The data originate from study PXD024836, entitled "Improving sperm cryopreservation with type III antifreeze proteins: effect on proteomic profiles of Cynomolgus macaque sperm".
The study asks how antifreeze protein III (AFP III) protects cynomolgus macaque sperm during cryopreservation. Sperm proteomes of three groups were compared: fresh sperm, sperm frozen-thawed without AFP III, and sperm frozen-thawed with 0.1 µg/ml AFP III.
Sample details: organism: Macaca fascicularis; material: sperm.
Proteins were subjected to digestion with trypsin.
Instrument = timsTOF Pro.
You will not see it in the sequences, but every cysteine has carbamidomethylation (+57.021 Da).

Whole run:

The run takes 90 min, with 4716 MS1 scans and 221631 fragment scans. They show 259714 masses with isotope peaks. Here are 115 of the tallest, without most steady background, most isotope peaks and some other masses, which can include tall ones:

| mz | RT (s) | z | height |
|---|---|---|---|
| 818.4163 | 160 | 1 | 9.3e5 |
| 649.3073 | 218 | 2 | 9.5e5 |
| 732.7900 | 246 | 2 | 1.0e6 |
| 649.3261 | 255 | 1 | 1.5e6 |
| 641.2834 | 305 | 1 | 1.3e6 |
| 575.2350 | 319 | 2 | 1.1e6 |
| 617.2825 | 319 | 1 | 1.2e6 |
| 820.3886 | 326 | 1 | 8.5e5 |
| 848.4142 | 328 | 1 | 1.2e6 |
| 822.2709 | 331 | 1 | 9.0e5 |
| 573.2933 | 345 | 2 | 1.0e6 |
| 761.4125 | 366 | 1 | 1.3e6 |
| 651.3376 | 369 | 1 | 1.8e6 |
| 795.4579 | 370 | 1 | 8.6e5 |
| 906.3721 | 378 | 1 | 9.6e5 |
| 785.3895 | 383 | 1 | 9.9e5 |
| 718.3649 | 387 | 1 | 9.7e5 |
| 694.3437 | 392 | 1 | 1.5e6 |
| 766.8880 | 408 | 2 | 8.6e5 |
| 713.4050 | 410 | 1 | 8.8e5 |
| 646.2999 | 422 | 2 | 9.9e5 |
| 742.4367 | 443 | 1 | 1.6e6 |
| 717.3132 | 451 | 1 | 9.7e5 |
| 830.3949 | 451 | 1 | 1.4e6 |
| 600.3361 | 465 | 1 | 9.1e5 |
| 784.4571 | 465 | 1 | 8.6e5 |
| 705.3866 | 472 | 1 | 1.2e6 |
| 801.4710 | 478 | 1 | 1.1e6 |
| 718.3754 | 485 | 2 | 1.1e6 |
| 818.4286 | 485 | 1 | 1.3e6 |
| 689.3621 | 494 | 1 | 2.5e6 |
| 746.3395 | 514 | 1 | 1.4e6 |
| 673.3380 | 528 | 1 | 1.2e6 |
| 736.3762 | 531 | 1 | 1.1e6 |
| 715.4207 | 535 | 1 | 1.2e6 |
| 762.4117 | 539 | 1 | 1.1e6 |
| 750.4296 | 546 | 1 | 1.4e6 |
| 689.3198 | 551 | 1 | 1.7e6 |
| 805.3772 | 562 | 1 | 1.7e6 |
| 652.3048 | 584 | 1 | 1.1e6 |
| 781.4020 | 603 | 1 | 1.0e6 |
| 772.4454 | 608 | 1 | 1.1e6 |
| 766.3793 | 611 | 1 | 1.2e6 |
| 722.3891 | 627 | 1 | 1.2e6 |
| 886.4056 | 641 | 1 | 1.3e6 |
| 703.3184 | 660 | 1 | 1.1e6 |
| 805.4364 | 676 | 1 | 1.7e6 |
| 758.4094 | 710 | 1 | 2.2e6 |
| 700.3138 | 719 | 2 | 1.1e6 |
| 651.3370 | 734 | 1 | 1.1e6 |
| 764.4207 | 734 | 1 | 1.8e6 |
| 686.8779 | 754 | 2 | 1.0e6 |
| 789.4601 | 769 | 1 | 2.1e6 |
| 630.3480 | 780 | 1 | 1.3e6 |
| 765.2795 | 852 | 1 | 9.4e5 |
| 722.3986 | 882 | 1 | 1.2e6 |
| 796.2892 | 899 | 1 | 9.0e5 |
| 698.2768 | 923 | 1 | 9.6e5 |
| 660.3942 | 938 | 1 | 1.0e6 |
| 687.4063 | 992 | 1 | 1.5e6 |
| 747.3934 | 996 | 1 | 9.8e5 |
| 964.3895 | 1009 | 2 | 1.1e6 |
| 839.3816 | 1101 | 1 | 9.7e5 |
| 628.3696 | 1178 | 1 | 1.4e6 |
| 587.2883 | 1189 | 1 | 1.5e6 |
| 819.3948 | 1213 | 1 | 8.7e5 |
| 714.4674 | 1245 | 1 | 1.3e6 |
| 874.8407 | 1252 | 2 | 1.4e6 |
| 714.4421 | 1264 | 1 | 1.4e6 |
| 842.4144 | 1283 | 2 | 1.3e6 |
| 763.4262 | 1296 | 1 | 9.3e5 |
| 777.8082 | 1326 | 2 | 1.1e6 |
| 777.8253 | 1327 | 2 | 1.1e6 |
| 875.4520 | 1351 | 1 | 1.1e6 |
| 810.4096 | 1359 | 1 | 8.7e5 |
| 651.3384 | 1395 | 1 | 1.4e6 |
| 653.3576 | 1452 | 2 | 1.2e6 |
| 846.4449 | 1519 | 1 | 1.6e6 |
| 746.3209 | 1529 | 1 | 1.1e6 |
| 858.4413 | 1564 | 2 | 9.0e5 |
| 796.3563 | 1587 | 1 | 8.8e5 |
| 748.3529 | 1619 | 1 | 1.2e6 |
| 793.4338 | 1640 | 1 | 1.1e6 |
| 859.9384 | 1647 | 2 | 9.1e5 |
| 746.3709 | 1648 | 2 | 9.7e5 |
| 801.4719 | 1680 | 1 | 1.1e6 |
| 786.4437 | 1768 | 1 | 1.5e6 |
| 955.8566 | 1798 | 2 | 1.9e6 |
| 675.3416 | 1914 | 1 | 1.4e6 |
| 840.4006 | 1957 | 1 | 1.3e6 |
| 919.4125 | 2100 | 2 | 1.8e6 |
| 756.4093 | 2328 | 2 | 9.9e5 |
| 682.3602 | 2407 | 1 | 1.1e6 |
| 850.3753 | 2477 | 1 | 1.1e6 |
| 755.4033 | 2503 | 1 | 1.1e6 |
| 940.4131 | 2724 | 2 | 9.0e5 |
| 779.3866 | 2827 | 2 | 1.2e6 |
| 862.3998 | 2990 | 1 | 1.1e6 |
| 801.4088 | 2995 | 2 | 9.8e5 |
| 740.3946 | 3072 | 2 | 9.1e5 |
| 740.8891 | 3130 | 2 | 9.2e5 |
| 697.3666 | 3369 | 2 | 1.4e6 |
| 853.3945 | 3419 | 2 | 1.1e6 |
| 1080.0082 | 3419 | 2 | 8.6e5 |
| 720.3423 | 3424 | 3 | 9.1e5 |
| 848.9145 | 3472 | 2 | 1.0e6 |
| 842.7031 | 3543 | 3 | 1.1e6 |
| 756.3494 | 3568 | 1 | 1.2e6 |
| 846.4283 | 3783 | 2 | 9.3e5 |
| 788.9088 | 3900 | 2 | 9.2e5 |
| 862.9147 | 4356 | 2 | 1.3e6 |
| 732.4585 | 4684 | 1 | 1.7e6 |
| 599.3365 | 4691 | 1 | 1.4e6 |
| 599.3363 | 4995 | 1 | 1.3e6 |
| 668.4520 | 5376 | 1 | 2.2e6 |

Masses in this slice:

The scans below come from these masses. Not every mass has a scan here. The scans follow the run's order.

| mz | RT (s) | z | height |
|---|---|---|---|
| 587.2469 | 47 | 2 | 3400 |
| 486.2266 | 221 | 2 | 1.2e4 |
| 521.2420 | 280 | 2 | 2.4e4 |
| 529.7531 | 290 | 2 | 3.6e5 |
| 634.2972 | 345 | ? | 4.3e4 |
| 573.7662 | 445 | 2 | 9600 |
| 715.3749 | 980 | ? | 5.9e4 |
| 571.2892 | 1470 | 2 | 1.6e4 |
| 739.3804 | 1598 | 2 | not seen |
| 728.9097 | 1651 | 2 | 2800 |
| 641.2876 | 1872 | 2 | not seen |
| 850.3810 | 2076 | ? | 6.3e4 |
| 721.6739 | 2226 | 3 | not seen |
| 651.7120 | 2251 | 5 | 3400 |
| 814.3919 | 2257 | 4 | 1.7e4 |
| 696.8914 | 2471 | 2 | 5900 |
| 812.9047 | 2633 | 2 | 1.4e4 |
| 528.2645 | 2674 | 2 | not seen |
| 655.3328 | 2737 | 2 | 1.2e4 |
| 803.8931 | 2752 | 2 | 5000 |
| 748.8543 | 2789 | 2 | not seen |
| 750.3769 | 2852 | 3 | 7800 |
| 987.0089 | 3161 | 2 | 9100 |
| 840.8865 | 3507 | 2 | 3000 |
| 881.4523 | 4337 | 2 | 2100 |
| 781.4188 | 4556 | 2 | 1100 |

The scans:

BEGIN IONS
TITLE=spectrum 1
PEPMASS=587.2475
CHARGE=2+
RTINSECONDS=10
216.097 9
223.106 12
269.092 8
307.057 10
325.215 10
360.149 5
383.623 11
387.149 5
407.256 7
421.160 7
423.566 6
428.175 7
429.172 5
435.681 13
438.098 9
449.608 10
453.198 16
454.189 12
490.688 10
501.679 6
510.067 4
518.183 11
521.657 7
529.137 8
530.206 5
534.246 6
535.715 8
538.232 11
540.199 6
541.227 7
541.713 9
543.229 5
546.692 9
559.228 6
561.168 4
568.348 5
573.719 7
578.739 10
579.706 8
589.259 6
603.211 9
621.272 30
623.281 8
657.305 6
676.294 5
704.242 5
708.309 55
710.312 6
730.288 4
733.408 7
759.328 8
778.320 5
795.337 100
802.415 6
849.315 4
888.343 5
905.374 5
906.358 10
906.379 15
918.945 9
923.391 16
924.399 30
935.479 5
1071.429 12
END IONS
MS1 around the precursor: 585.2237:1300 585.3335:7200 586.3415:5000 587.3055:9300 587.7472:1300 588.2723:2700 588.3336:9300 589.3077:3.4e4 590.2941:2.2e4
Explained peaks: 223.11 = a2; 453.20 = y8-H2O++; 534.25 = y4; 578.74 = p-NH3++; 621.27 = y5; 708.31 = y6; 778.32 = y7-NH3; 795.34 = y7; 905.37 = y8-H2O; 906.38 = y8-NH3; 923.39 = y8
Best candidate: SYQSSSTEER (0.99)

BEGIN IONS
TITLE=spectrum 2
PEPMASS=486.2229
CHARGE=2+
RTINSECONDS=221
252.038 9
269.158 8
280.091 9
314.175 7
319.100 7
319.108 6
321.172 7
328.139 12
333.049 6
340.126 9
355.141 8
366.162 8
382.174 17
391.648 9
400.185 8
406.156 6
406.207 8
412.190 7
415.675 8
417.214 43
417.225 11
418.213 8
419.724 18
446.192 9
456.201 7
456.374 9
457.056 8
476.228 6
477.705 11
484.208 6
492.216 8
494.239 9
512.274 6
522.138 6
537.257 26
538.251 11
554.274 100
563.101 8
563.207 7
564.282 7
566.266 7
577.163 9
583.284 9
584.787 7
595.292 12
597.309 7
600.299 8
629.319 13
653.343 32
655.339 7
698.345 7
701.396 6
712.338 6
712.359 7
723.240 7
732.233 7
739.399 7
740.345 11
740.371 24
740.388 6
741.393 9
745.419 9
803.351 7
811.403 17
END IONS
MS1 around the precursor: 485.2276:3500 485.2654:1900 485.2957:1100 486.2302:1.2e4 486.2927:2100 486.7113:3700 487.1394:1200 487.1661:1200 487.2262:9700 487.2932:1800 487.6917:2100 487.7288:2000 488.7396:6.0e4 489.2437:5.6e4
Explained peaks: 319.11 = b3; 400.19 = y4-NH3; 406.21 = y8++; 417.23 = y4; 477.71 = p-NH3++; 537.26 = y5-NH3; 554.27 = y5; 653.34 = y6; 740.39 = y7; 811.40 = y8
Best candidate: CASVHGANR (0.99)

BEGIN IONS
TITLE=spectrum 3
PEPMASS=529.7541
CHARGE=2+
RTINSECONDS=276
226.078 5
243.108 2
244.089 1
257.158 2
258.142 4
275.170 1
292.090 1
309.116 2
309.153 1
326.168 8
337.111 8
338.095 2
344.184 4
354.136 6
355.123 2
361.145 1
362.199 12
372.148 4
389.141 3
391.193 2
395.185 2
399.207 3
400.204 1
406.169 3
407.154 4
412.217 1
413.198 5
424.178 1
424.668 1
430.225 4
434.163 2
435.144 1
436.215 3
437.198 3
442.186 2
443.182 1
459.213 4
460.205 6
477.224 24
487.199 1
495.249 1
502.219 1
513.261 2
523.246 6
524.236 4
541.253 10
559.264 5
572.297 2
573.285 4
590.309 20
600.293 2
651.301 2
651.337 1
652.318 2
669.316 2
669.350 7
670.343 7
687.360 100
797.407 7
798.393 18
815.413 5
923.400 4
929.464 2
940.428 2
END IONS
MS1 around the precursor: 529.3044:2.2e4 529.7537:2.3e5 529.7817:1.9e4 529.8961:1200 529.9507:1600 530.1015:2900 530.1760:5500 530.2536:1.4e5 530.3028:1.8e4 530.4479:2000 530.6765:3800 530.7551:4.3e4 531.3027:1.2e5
Explained peaks: 226.08 = b2-H2O; 243.11 = int(NQ); 244.09 = b2; 257.16 = y2-H2O; 258.14 = y2-NH3; 275.17 = y2; 326.17 = int(PLD); 344.18 = y6++; 354.14 = b3-H2O; 355.12 = b3-NH3; 362.20 = y3; 372.15 = b3; 399.21 = y7-H2O++; 413.20 = int(PLDS); 459.21 = y4-H2O; 460.21 = y4-NH3; 477.22 = y4; 541.25 = int(PLDSQ); 572.30 = y5-H2O; 573.29 = y5-NH3; 590.31 = y5; 669.35 = y6-H2O; 670.34 = y6-NH3; 687.36 = y6; 797.41 = y7-H2O; 798.39 = y7-NH3; 815.41 = y7; 929.46 = y8
Best candidate: ENQPLDSQK (0.99)

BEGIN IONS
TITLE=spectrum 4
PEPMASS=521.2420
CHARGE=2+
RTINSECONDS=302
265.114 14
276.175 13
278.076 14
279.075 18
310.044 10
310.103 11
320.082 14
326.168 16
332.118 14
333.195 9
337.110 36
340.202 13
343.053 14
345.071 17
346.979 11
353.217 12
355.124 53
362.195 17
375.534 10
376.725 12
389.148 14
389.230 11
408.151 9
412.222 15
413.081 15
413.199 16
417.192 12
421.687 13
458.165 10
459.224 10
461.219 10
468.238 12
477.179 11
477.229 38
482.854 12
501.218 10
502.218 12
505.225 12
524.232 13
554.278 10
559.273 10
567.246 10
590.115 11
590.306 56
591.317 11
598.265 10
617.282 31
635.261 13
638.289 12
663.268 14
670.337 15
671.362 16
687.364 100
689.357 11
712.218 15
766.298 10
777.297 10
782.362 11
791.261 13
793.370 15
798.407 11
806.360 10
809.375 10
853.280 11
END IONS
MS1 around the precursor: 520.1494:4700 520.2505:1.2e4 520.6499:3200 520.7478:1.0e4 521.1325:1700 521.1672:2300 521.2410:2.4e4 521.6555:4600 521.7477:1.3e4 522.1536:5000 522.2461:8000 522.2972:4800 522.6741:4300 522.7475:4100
Explained peaks: 326.17 = int(PLD); 337.11 = b3-H2O; 355.12 = b3; 459.22 = y4-H2O; 477.23 = y4; 590.31 = y5; 663.27 = b6-NH3; 670.34 = y6-NH3; 687.36 = y6; 798.41 = y7-NH3
Best candidate: EN[-17.0265]QPLDSQK (0.45); or ENQ[-17.0265]PLDSQK (0.25)
The fragments leave the site open.

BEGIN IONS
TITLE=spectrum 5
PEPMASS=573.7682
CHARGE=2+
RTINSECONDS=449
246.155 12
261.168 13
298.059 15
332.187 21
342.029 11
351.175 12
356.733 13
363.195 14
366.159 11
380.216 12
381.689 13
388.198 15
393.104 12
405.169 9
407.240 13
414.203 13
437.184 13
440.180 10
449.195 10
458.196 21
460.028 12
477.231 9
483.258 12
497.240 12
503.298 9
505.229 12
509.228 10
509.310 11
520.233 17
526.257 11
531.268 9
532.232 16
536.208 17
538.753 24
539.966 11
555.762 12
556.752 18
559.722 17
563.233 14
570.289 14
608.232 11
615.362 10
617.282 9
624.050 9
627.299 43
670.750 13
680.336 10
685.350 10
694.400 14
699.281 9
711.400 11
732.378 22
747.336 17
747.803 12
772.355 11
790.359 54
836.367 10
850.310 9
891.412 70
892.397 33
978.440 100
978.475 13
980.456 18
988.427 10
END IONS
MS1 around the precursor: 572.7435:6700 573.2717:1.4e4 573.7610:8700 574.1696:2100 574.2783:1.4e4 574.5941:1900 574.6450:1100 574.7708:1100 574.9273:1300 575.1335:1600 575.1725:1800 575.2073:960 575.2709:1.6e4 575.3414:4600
Explained peaks: 363.20 = y3; 366.16 = int(TYT); 449.20 = int(PSTY); 509.23 = y4-NH3; 520.23 = b5; 526.26 = y4; 627.30 = y5; 772.36 = y6-H2O; 790.36 = y6; 891.41 = y7; 978.44 = y8
Best candidate: APSTYTYTSR (0.99)

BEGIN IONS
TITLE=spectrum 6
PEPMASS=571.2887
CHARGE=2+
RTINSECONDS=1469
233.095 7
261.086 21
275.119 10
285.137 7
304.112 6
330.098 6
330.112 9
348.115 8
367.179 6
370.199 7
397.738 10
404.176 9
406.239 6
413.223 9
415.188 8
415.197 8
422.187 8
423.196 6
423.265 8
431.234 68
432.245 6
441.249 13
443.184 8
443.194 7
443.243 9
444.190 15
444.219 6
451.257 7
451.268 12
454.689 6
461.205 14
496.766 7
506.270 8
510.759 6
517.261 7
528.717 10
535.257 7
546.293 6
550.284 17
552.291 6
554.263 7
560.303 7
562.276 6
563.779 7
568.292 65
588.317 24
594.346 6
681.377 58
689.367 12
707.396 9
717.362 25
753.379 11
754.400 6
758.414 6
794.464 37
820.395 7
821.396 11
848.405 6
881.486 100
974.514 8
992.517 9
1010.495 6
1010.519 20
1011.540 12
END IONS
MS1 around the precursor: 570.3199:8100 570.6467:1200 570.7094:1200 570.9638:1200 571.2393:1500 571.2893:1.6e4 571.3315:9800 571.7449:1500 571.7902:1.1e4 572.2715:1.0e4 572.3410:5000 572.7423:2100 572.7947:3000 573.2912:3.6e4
Explained peaks: 233.10 = a2; 261.09 = b2; 330.11 = b3-H2O; 348.12 = b3; 397.74 = y6++; 413.22 = y3-H2O; 422.19 = int(HHF); 431.23 = y3; 432.25 = y7-H2O++; 441.25 = y7++; 443.19 = b4-H2O; 443.24 = int(ESLI); 461.21 = b4; 496.77 = y8-H2O++; 550.28 = y4-H2O; 562.28 = p-H2O++; 568.29 = y4; 681.38 = y5; 794.46 = y6; 848.41 = b7; 881.49 = y7; 992.52 = y8-H2O; 1010.52 = y8
Best candidate: MESLIHHFK (0.99)

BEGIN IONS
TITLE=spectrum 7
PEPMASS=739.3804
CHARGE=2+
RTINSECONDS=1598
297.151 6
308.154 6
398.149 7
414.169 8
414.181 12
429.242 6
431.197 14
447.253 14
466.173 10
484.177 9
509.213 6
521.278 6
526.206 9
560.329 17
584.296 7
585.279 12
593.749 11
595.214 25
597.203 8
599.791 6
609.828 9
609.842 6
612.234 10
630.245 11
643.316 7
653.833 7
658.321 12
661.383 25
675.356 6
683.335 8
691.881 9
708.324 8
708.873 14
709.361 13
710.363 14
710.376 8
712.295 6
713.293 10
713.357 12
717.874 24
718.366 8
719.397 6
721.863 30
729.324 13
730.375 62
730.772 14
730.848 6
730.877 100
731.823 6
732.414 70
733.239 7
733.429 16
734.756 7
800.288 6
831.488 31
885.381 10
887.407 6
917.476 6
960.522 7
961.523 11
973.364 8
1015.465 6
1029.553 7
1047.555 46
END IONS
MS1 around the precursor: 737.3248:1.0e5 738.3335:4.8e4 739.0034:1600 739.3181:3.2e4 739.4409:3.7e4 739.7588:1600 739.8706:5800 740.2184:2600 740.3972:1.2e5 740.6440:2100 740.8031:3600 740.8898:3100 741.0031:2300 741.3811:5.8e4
Explained peaks: 414.18 = b3-NH3; 429.24 = y5-H2O; 431.20 = b3; 447.25 = y5; 560.33 = y6; 609.84 = y12++; 630.25 = b5-NH3; 661.38 = y7; 675.36 = y13++; 729.32 = b6-NH3; 730.38 = p-H2O++; 730.88 = p-NH3++; 732.41 = y8; 831.49 = y9; 960.52 = y10; 1029.55 = y11-H2O; 1047.56 = y11
Best candidate: QMK[+43.0058]SEVATLTAAGK (0.90)

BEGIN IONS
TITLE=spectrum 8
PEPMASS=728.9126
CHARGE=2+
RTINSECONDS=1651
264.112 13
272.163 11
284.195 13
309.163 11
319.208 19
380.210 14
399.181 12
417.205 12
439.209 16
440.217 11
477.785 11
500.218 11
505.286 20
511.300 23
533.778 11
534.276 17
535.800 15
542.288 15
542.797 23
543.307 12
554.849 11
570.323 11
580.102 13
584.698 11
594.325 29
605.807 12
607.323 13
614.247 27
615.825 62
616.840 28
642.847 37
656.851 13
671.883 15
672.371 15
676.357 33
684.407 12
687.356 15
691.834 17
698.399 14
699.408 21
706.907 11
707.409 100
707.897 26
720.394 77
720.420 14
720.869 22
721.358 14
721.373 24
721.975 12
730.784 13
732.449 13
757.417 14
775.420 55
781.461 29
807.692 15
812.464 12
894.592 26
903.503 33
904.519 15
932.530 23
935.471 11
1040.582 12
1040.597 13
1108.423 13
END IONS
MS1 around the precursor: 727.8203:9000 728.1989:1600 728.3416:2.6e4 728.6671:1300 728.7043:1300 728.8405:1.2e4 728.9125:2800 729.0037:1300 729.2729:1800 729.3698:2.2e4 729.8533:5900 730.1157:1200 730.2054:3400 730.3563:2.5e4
Explained peaks: 511.30 = b4; 533.78 = b9-NH3++; 542.29 = y10++; 607.32 = y11-NH3++; 615.83 = y11++; 672.37 = y12++; 676.36 = y7; 720.39 = p-NH3++; 757.42 = y8-H2O; 775.42 = y8; 781.46 = b6
Best candidate: LIFHK[+43.0058]VQSSLGGK (0.80)

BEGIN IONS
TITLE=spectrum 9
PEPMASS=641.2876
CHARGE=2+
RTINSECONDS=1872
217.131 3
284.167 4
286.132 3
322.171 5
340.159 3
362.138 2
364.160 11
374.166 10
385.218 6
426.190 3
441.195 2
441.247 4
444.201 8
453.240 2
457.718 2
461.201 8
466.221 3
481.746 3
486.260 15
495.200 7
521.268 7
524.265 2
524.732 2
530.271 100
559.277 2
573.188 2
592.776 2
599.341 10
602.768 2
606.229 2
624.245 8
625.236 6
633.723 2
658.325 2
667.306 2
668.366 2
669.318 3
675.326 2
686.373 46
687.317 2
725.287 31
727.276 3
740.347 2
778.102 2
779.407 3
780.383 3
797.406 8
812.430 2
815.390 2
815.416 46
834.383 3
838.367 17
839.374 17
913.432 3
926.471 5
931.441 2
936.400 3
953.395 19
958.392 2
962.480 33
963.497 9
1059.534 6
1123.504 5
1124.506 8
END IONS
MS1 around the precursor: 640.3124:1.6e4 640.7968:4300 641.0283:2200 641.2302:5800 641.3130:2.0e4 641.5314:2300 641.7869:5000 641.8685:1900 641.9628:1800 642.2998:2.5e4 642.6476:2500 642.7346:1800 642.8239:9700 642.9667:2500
Explained peaks: 364.16 = y3; 426.19 = b5-H2O; 444.20 = b5; 495.20 = y4; 524.73 = y9-H2O++; 606.23 = y5-H2O; 624.25 = y5; 658.33 = b7; 725.29 = y6; 838.37 = y7; 839.37 = y7 isotope; 953.40 = y8; 1123.50 = y10
Best candidate: SAGLDLTEMCGK (0.99)

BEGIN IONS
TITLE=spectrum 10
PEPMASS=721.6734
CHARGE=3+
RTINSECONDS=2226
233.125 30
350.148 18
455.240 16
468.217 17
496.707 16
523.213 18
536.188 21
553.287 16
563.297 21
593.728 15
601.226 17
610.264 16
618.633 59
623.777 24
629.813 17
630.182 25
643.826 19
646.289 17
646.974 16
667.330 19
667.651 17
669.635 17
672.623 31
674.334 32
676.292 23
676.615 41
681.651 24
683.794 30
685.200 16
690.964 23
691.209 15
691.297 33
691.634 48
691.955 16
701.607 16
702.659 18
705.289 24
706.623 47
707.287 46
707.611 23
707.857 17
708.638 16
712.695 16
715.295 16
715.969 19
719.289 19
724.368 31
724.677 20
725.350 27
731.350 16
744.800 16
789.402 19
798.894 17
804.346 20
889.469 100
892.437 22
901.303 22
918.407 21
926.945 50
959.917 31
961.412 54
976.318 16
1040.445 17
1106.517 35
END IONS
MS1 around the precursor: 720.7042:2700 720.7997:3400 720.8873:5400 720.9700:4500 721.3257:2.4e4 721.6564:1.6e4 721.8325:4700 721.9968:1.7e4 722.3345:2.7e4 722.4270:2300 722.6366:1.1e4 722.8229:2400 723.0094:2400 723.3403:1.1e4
Explained peaks: 553.29 = y10-H2O++; 643.83 = y11++; 705.29 = b6; 789.40 = y14-H2O++; 889.47 = y8; 926.95 = y17++; 1040.45 = b9
Best candidate: YFAGEHTAYPHGWVETAVK (0.45)

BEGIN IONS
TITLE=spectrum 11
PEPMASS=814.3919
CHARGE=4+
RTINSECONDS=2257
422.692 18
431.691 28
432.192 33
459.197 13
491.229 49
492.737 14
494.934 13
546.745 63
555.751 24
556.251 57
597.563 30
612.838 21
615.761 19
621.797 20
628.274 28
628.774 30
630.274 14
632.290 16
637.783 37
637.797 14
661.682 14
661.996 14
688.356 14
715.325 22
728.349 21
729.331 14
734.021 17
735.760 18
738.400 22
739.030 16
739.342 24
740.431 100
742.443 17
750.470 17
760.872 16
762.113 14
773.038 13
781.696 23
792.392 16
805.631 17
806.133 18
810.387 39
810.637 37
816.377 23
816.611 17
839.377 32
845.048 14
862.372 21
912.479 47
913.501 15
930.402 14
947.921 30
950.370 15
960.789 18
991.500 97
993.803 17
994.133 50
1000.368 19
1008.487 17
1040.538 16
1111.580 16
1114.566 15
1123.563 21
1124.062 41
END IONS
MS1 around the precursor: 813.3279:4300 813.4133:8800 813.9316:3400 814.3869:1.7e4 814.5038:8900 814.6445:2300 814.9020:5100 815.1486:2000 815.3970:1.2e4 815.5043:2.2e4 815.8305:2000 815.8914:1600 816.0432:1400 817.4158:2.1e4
Explained peaks: 422.69 = b7-H2O++; 431.69 = b7++; 546.75 = b9-H2O++; 555.75 = b9++; 612.84 = y11++; 628.27 = b10-H2O++; 628.77 = b10-NH3++; 715.33 = b18+++; 740.43 = y6; 781.70 = b20+++; 862.37 = b7; 912.48 = y8; 991.50 = y18++; 993.80 = y26+++; 994.13 = y26+++ isotope; 1040.54 = y9; 1111.58 = y10; 1114.57 = y20-H2O++; 1123.56 = y20++; 1124.06 = y20++ isotope
Best candidate: KFTSTCHFTYPASHDLHLAQGDPNQLLR (0.90)

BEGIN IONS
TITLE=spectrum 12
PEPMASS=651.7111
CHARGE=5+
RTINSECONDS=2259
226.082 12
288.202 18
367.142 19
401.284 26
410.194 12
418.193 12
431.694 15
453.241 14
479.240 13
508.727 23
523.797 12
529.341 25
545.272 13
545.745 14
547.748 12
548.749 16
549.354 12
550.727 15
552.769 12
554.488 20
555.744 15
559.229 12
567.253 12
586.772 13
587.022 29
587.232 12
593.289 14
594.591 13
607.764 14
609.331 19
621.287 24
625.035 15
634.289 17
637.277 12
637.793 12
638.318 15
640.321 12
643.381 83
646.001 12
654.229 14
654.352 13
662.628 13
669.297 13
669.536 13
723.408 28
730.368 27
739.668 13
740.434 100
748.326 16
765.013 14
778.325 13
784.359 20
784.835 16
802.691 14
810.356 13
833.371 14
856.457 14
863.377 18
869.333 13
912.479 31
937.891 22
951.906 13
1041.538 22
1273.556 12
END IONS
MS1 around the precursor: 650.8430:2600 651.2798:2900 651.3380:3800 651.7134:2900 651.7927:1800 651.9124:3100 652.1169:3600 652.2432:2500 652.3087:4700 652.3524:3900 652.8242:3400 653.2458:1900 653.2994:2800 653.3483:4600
The same neutral mass as scan 11, in a different charge state and at about the same time. The peaks in common include scan 11's b7++, y6 and y8.
Explained peaks: 288.20 = y2; 401.28 = y3; 431.69 = b7++; 453.24 = int(PNQL); 529.34 = y4; 637.28 = b10++; 643.38 = y5; 723.41 = y6-NH3; 740.43 = y6; 833.37 = b14++; 912.48 = y8; 1273.56 = b10
Best candidate: KFTSTCHFTYPASHDLHLAQGDPNQLLR (0.90)

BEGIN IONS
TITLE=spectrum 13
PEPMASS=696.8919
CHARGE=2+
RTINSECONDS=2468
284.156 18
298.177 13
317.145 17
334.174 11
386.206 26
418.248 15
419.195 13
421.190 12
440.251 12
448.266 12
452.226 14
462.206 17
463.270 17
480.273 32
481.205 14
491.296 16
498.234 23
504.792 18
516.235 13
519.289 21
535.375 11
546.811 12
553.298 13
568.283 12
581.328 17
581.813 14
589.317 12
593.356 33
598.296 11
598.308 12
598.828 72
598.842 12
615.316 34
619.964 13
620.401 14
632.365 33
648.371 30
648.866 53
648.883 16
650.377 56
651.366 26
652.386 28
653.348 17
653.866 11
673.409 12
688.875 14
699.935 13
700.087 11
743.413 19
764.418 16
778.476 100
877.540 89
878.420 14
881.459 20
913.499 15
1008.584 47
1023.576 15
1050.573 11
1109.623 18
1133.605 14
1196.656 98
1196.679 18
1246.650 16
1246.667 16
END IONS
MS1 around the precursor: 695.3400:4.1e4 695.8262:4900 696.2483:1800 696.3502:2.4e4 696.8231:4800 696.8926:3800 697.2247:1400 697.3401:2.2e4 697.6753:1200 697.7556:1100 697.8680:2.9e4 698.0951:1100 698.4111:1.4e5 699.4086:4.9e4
Explained peaks: 284.16 = b3; 334.17 = int(GLY); 419.20 = int(VSTM); 480.27 = y4; 498.23 = b5-H2O; 504.79 = y9++; 516.24 = b5; 546.81 = y10-NH3++; 593.36 = y5; 598.84 = y11++; 615.32 = b6; 648.37 = y12++; 650.38 = y6; 743.41 = b7; 778.48 = y7; 877.54 = y8; 913.50 = b9; 1008.58 = y9; 1109.62 = y10; 1133.61 = b11; 1196.68 = y11; 1246.67 = b12
Best candidate: PVSTMVKGLYGIK (0.99)

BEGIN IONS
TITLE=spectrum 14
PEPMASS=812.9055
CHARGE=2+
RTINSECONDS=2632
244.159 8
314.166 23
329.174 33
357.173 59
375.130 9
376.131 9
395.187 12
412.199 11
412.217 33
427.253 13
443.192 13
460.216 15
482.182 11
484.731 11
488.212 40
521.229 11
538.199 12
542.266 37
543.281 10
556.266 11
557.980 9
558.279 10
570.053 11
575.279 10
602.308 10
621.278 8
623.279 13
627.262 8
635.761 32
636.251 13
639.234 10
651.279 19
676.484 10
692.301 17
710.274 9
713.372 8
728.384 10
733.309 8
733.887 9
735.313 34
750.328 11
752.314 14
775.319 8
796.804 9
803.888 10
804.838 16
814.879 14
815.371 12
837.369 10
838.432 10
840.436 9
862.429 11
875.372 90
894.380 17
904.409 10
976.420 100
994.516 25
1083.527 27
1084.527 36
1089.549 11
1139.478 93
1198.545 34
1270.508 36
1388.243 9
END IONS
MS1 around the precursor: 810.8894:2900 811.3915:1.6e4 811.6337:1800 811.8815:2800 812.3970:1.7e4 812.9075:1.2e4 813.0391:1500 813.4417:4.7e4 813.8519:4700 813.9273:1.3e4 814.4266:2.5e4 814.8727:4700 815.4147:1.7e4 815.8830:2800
Explained peaks: -
Best candidate: no confident match

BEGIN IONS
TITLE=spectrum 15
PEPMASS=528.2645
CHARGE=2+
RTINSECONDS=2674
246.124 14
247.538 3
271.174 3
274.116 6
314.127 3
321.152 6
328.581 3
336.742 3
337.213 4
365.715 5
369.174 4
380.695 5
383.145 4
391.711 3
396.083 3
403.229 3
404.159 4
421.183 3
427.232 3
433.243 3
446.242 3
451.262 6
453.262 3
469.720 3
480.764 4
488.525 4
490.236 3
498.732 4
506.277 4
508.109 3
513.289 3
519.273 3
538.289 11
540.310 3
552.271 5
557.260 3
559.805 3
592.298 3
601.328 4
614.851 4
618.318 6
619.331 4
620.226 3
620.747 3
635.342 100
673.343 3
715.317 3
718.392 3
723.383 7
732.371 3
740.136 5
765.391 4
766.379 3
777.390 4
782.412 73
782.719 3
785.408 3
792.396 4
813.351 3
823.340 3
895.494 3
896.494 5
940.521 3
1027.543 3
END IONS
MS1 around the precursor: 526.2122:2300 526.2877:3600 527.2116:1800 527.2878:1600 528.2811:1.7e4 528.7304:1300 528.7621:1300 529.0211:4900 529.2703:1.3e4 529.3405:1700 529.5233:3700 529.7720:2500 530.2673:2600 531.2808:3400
Explained peaks: 246.12 = a2; 274.12 = b2; 321.15 = y2-NH3; 391.71 = y6++; 421.18 = b3; 451.26 = y3; 519.27 = p-H2O++; 538.29 = y4; 618.32 = y5-NH3; 635.34 = y5; 765.39 = y6-NH3; 782.41 = y6; 895.49 = y7
Best candidate: CIFPSIYR (0.99)

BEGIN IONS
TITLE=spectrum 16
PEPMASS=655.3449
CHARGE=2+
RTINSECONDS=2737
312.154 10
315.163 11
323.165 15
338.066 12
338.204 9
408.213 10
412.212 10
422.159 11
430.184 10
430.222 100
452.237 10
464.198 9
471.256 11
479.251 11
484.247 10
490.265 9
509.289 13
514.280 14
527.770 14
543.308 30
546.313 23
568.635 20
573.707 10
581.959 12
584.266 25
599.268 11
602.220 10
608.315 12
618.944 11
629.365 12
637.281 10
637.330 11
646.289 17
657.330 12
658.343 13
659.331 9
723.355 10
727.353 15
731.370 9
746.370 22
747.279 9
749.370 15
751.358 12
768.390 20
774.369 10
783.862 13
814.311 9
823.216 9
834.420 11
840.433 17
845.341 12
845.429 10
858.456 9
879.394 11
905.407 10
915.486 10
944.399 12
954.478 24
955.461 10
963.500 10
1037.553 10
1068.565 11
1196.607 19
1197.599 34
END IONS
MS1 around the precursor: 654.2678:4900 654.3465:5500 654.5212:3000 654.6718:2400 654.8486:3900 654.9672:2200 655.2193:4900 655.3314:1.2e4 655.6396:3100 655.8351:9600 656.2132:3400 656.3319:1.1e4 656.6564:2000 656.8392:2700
Explained peaks: 315.16 = y3-H2O; 338.20 = b3-H2O; 412.21 = y4-H2O; 430.22 = y4; 452.24 = b4-H2O; 543.31 = y5; 658.34 = y6; 727.35 = y7; 749.37 = b7-H2O; 840.43 = y8; 954.48 = y9; 1196.61 = y11
Best candidate: IEINLS[-18.0106]DIPEGK (0.70); or IEINLSD[-18.0106]IPEGK (0.15)
The fragments leave the site open.

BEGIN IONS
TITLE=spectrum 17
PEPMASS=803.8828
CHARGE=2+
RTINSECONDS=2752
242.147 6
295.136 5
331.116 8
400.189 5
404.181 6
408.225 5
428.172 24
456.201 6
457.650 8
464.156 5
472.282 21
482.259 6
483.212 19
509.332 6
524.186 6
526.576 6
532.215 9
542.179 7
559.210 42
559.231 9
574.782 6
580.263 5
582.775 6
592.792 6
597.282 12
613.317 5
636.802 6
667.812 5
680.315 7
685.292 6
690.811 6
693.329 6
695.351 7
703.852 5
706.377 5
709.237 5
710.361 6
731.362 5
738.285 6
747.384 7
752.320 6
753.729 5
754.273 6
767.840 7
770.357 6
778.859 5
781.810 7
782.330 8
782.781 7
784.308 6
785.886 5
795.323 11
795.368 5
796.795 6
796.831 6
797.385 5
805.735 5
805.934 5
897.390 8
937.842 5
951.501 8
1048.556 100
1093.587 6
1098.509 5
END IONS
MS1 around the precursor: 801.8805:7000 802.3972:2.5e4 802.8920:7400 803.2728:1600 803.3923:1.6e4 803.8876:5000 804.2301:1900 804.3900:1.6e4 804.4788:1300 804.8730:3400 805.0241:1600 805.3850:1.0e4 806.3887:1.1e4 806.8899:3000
Explained peaks: 428.17 = b4; 482.26 = y4; 542.18 = b5-NH3; 559.21 = b5; 597.28 = y5; 693.33 = y6-NH3; 710.36 = y6; 752.32 = b7-NH3; 795.37 = p-NH3++; 897.39 = b8; 951.50 = y8; 1048.56 = y9
Best candidate: PSENMPIQLDSTFK (0.90)

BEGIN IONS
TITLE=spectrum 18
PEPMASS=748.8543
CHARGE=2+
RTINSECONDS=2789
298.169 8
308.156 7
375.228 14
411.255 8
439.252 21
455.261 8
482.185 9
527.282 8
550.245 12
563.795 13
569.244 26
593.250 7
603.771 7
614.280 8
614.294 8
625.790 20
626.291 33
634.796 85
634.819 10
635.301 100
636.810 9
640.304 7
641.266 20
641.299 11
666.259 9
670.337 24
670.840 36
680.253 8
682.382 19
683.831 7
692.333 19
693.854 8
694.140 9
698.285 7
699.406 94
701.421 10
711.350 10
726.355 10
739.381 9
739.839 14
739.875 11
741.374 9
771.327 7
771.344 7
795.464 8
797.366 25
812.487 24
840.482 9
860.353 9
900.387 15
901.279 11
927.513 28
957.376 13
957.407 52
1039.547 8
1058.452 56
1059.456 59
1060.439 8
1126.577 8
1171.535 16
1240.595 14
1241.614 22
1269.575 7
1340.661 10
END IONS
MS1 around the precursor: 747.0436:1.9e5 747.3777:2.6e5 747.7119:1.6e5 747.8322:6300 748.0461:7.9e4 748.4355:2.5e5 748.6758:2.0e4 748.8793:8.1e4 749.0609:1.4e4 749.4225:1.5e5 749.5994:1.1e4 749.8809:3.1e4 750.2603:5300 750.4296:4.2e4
Explained peaks: 298.17 = a3; 308.16 = b3-H2O; 411.26 = a4; 439.25 = b4; 625.79 = y11-H2O++; 626.29 = y11-NH3++; 634.80 = y11++; 635.30 = y11++ isotope; 640.30 = y5; 726.36 = b7; 739.84 = p-H2O++; 771.34 = y6; 900.39 = y7; 957.41 = y8; 1058.45 = y9; 1059.46 = y9 isotope; 1171.54 = y10
Best candidate: LDPLTGEMACVYK (0.99)

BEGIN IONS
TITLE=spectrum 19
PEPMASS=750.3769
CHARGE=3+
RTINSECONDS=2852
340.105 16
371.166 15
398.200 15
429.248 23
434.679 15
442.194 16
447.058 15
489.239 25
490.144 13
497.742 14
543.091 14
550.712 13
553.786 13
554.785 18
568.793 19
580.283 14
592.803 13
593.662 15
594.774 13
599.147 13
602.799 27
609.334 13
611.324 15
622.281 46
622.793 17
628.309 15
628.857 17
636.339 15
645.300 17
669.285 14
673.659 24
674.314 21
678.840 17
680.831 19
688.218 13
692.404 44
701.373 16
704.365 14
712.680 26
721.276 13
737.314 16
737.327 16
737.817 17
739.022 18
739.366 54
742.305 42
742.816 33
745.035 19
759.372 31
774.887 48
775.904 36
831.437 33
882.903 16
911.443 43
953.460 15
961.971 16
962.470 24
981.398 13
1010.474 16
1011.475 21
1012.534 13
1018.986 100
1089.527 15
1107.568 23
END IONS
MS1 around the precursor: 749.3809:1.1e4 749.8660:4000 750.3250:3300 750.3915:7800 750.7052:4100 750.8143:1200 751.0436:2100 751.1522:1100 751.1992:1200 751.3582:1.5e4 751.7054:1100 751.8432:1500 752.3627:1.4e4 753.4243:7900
Explained peaks: 553.79 = y9++; 680.83 = b12-NH3++; 712.68 = y18+++; 739.37 = y12++; 759.37 = y6; 774.89 = y13++; 831.44 = y14++; 911.44 = y15++; 953.46 = y16-NH3++; 961.97 = y16++; 962.47 = y16++ isotope; 1010.47 = y17-NH3++; 1018.99 = y17++; 1089.53 = y9-NH3
Best candidate: LVNTCLAEELPHIHAFEQK (0.90)

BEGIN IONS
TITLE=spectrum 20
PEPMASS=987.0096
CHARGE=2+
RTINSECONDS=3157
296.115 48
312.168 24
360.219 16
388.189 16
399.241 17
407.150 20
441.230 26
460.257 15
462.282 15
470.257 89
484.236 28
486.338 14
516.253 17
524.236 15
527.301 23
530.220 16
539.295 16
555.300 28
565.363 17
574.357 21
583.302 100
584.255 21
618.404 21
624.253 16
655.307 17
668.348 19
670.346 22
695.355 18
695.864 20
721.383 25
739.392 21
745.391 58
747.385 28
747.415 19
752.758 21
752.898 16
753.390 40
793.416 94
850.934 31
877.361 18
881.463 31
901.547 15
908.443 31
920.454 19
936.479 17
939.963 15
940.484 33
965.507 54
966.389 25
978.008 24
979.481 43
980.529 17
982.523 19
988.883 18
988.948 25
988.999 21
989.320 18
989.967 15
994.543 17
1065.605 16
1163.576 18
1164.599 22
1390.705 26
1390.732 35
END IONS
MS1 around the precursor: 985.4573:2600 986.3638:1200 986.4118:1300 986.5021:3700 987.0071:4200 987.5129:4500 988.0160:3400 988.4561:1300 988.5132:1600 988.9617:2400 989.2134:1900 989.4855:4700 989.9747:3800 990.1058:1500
Explained peaks: 460.26 = y4; 470.26 = b4; 668.35 = b6; 670.35 = y6-H2O; 695.36 = y14-NH3++; 721.38 = b7-H2O; 739.39 = b7; 745.39 = y7; 793.42 = b8-NH3; 881.46 = b9; 908.44 = y8; 978.01 = p-H2O++; 979.48 = y9; 994.54 = b10
Best candidate: IINEPTAAAIAYGLDK[+43.0058]GGR (0.40)

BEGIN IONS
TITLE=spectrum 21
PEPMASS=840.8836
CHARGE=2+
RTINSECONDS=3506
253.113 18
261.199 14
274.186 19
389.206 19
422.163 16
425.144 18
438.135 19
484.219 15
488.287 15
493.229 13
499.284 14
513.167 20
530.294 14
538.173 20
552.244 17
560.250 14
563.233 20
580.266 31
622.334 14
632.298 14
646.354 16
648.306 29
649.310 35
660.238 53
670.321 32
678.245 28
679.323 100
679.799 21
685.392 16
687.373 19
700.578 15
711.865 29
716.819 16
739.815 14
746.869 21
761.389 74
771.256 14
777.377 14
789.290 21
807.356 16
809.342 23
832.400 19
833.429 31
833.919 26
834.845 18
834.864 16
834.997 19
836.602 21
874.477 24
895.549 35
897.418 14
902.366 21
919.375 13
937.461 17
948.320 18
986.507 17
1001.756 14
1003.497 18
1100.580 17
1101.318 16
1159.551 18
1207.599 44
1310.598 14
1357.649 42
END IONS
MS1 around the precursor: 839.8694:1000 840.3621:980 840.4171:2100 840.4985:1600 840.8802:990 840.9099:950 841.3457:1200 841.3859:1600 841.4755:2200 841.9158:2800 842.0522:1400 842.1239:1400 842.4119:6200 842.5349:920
Explained peaks: 274.19 = y2; 389.21 = y3; 488.29 = y4; 513.17 = b5-H2O; 648.31 = y5; 660.24 = b6-H2O; 678.25 = b6; 761.39 = y6; 789.29 = b7-H2O; 874.48 = y7; 902.37 = b8-H2O; 986.51 = y8-NH3; 1003.50 = y8; 1207.60 = y10
Best candidate: EPSCGFELLCVDVR (0.99)

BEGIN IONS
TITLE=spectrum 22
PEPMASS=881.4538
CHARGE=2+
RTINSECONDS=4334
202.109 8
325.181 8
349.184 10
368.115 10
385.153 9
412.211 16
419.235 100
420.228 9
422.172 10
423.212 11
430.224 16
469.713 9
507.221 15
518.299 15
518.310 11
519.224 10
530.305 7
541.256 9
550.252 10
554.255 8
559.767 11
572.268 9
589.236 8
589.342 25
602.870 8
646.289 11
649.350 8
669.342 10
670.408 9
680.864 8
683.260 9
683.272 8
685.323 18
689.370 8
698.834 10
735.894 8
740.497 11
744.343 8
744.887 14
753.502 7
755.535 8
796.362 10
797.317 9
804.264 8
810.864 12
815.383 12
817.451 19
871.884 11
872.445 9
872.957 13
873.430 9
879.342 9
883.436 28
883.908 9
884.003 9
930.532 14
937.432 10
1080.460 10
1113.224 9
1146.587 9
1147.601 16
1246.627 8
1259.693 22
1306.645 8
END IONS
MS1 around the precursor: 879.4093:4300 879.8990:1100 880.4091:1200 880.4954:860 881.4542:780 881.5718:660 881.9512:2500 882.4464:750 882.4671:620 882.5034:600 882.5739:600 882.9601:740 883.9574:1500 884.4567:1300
Explained peaks: 385.15 = b3-NH3; 419.24 = y3; 430.22 = int(SQTL); 518.31 = y4; 530.31 = y9++; 589.34 = y5; 680.86 = y12++; 685.32 = b6-H2O; 735.89 = y13-H2O++; 744.89 = y13++; 817.45 = y7; 872.45 = p-H2O++; 872.96 = p-NH3++; 930.53 = y8; 1146.59 = y10; 1259.69 = y11
Best candidate: WSQTLSELDLAVPFR (0.99)

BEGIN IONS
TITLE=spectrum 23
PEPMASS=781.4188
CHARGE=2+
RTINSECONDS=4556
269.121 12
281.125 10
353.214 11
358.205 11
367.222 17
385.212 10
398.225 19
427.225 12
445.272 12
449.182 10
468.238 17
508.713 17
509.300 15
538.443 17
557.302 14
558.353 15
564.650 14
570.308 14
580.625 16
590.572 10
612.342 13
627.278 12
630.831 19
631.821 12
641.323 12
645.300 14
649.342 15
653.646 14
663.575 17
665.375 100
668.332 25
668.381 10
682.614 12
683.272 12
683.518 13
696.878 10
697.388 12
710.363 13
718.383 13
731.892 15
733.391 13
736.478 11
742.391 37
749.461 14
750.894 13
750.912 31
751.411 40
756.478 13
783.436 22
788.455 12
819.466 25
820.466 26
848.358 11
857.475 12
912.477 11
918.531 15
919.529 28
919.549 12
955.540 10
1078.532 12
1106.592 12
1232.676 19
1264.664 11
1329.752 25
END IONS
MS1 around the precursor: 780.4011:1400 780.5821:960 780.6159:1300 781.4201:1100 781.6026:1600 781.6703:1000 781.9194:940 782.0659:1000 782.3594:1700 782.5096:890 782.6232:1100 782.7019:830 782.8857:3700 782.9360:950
Explained peaks: 445.27 = y4; 558.35 = y5; 627.28 = b6-NH3; 665.38 = y12++; 819.47 = y7; 918.53 = y8; 1232.68 = y11; 1329.75 = y12
Best candidate: TMPSNLVNFILNAK (0.90)

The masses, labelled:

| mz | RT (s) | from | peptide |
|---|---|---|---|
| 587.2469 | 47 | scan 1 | SYQSSSTEER |
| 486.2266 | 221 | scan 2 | CASVHGANR |
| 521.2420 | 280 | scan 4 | EN[-17.0265]QPLDSQK (only a guess) |
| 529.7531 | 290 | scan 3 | ENQPLDSQK |
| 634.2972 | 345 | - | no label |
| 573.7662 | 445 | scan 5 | APSTYTYTSR |
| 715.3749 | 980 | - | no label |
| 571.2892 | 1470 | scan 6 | MESLIHHFK |
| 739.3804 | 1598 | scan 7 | QMK[+43.0058]SEVATLTAAGK |
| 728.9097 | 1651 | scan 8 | LIFHK[+43.0058]VQSSLGGK (uncertain) |
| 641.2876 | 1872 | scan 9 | SAGLDLTEMCGK |
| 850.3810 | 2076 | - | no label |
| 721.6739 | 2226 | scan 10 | YFAGEHTAYPHGWVETAVK (only a guess) |
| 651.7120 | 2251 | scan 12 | KFTSTCHFTYPASHDLHLAQGDPNQLLR |
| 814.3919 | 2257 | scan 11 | KFTSTCHFTYPASHDLHLAQGDPNQLLR |
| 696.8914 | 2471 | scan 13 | PVSTMVKGLYGIK |
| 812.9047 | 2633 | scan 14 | no label |
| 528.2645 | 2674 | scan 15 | CIFPSIYR |
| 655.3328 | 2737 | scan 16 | IEINLS[-18.0106]DIPEGK (site uncertain) |
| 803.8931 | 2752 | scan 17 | PSENMPIQLDSTFK |
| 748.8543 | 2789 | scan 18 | LDPLTGEMACVYK |
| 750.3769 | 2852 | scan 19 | LVNTCLAEELPHIHAFEQK |
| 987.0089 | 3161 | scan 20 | IINEPTAAAIAYGLDK[+43.0058]GGR (only a guess) |
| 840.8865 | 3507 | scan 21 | EPSCGFELLCVDVR |
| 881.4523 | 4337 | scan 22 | WSQTLSELDLAVPFR |
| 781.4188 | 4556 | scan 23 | TMPSNLVNFILNAK |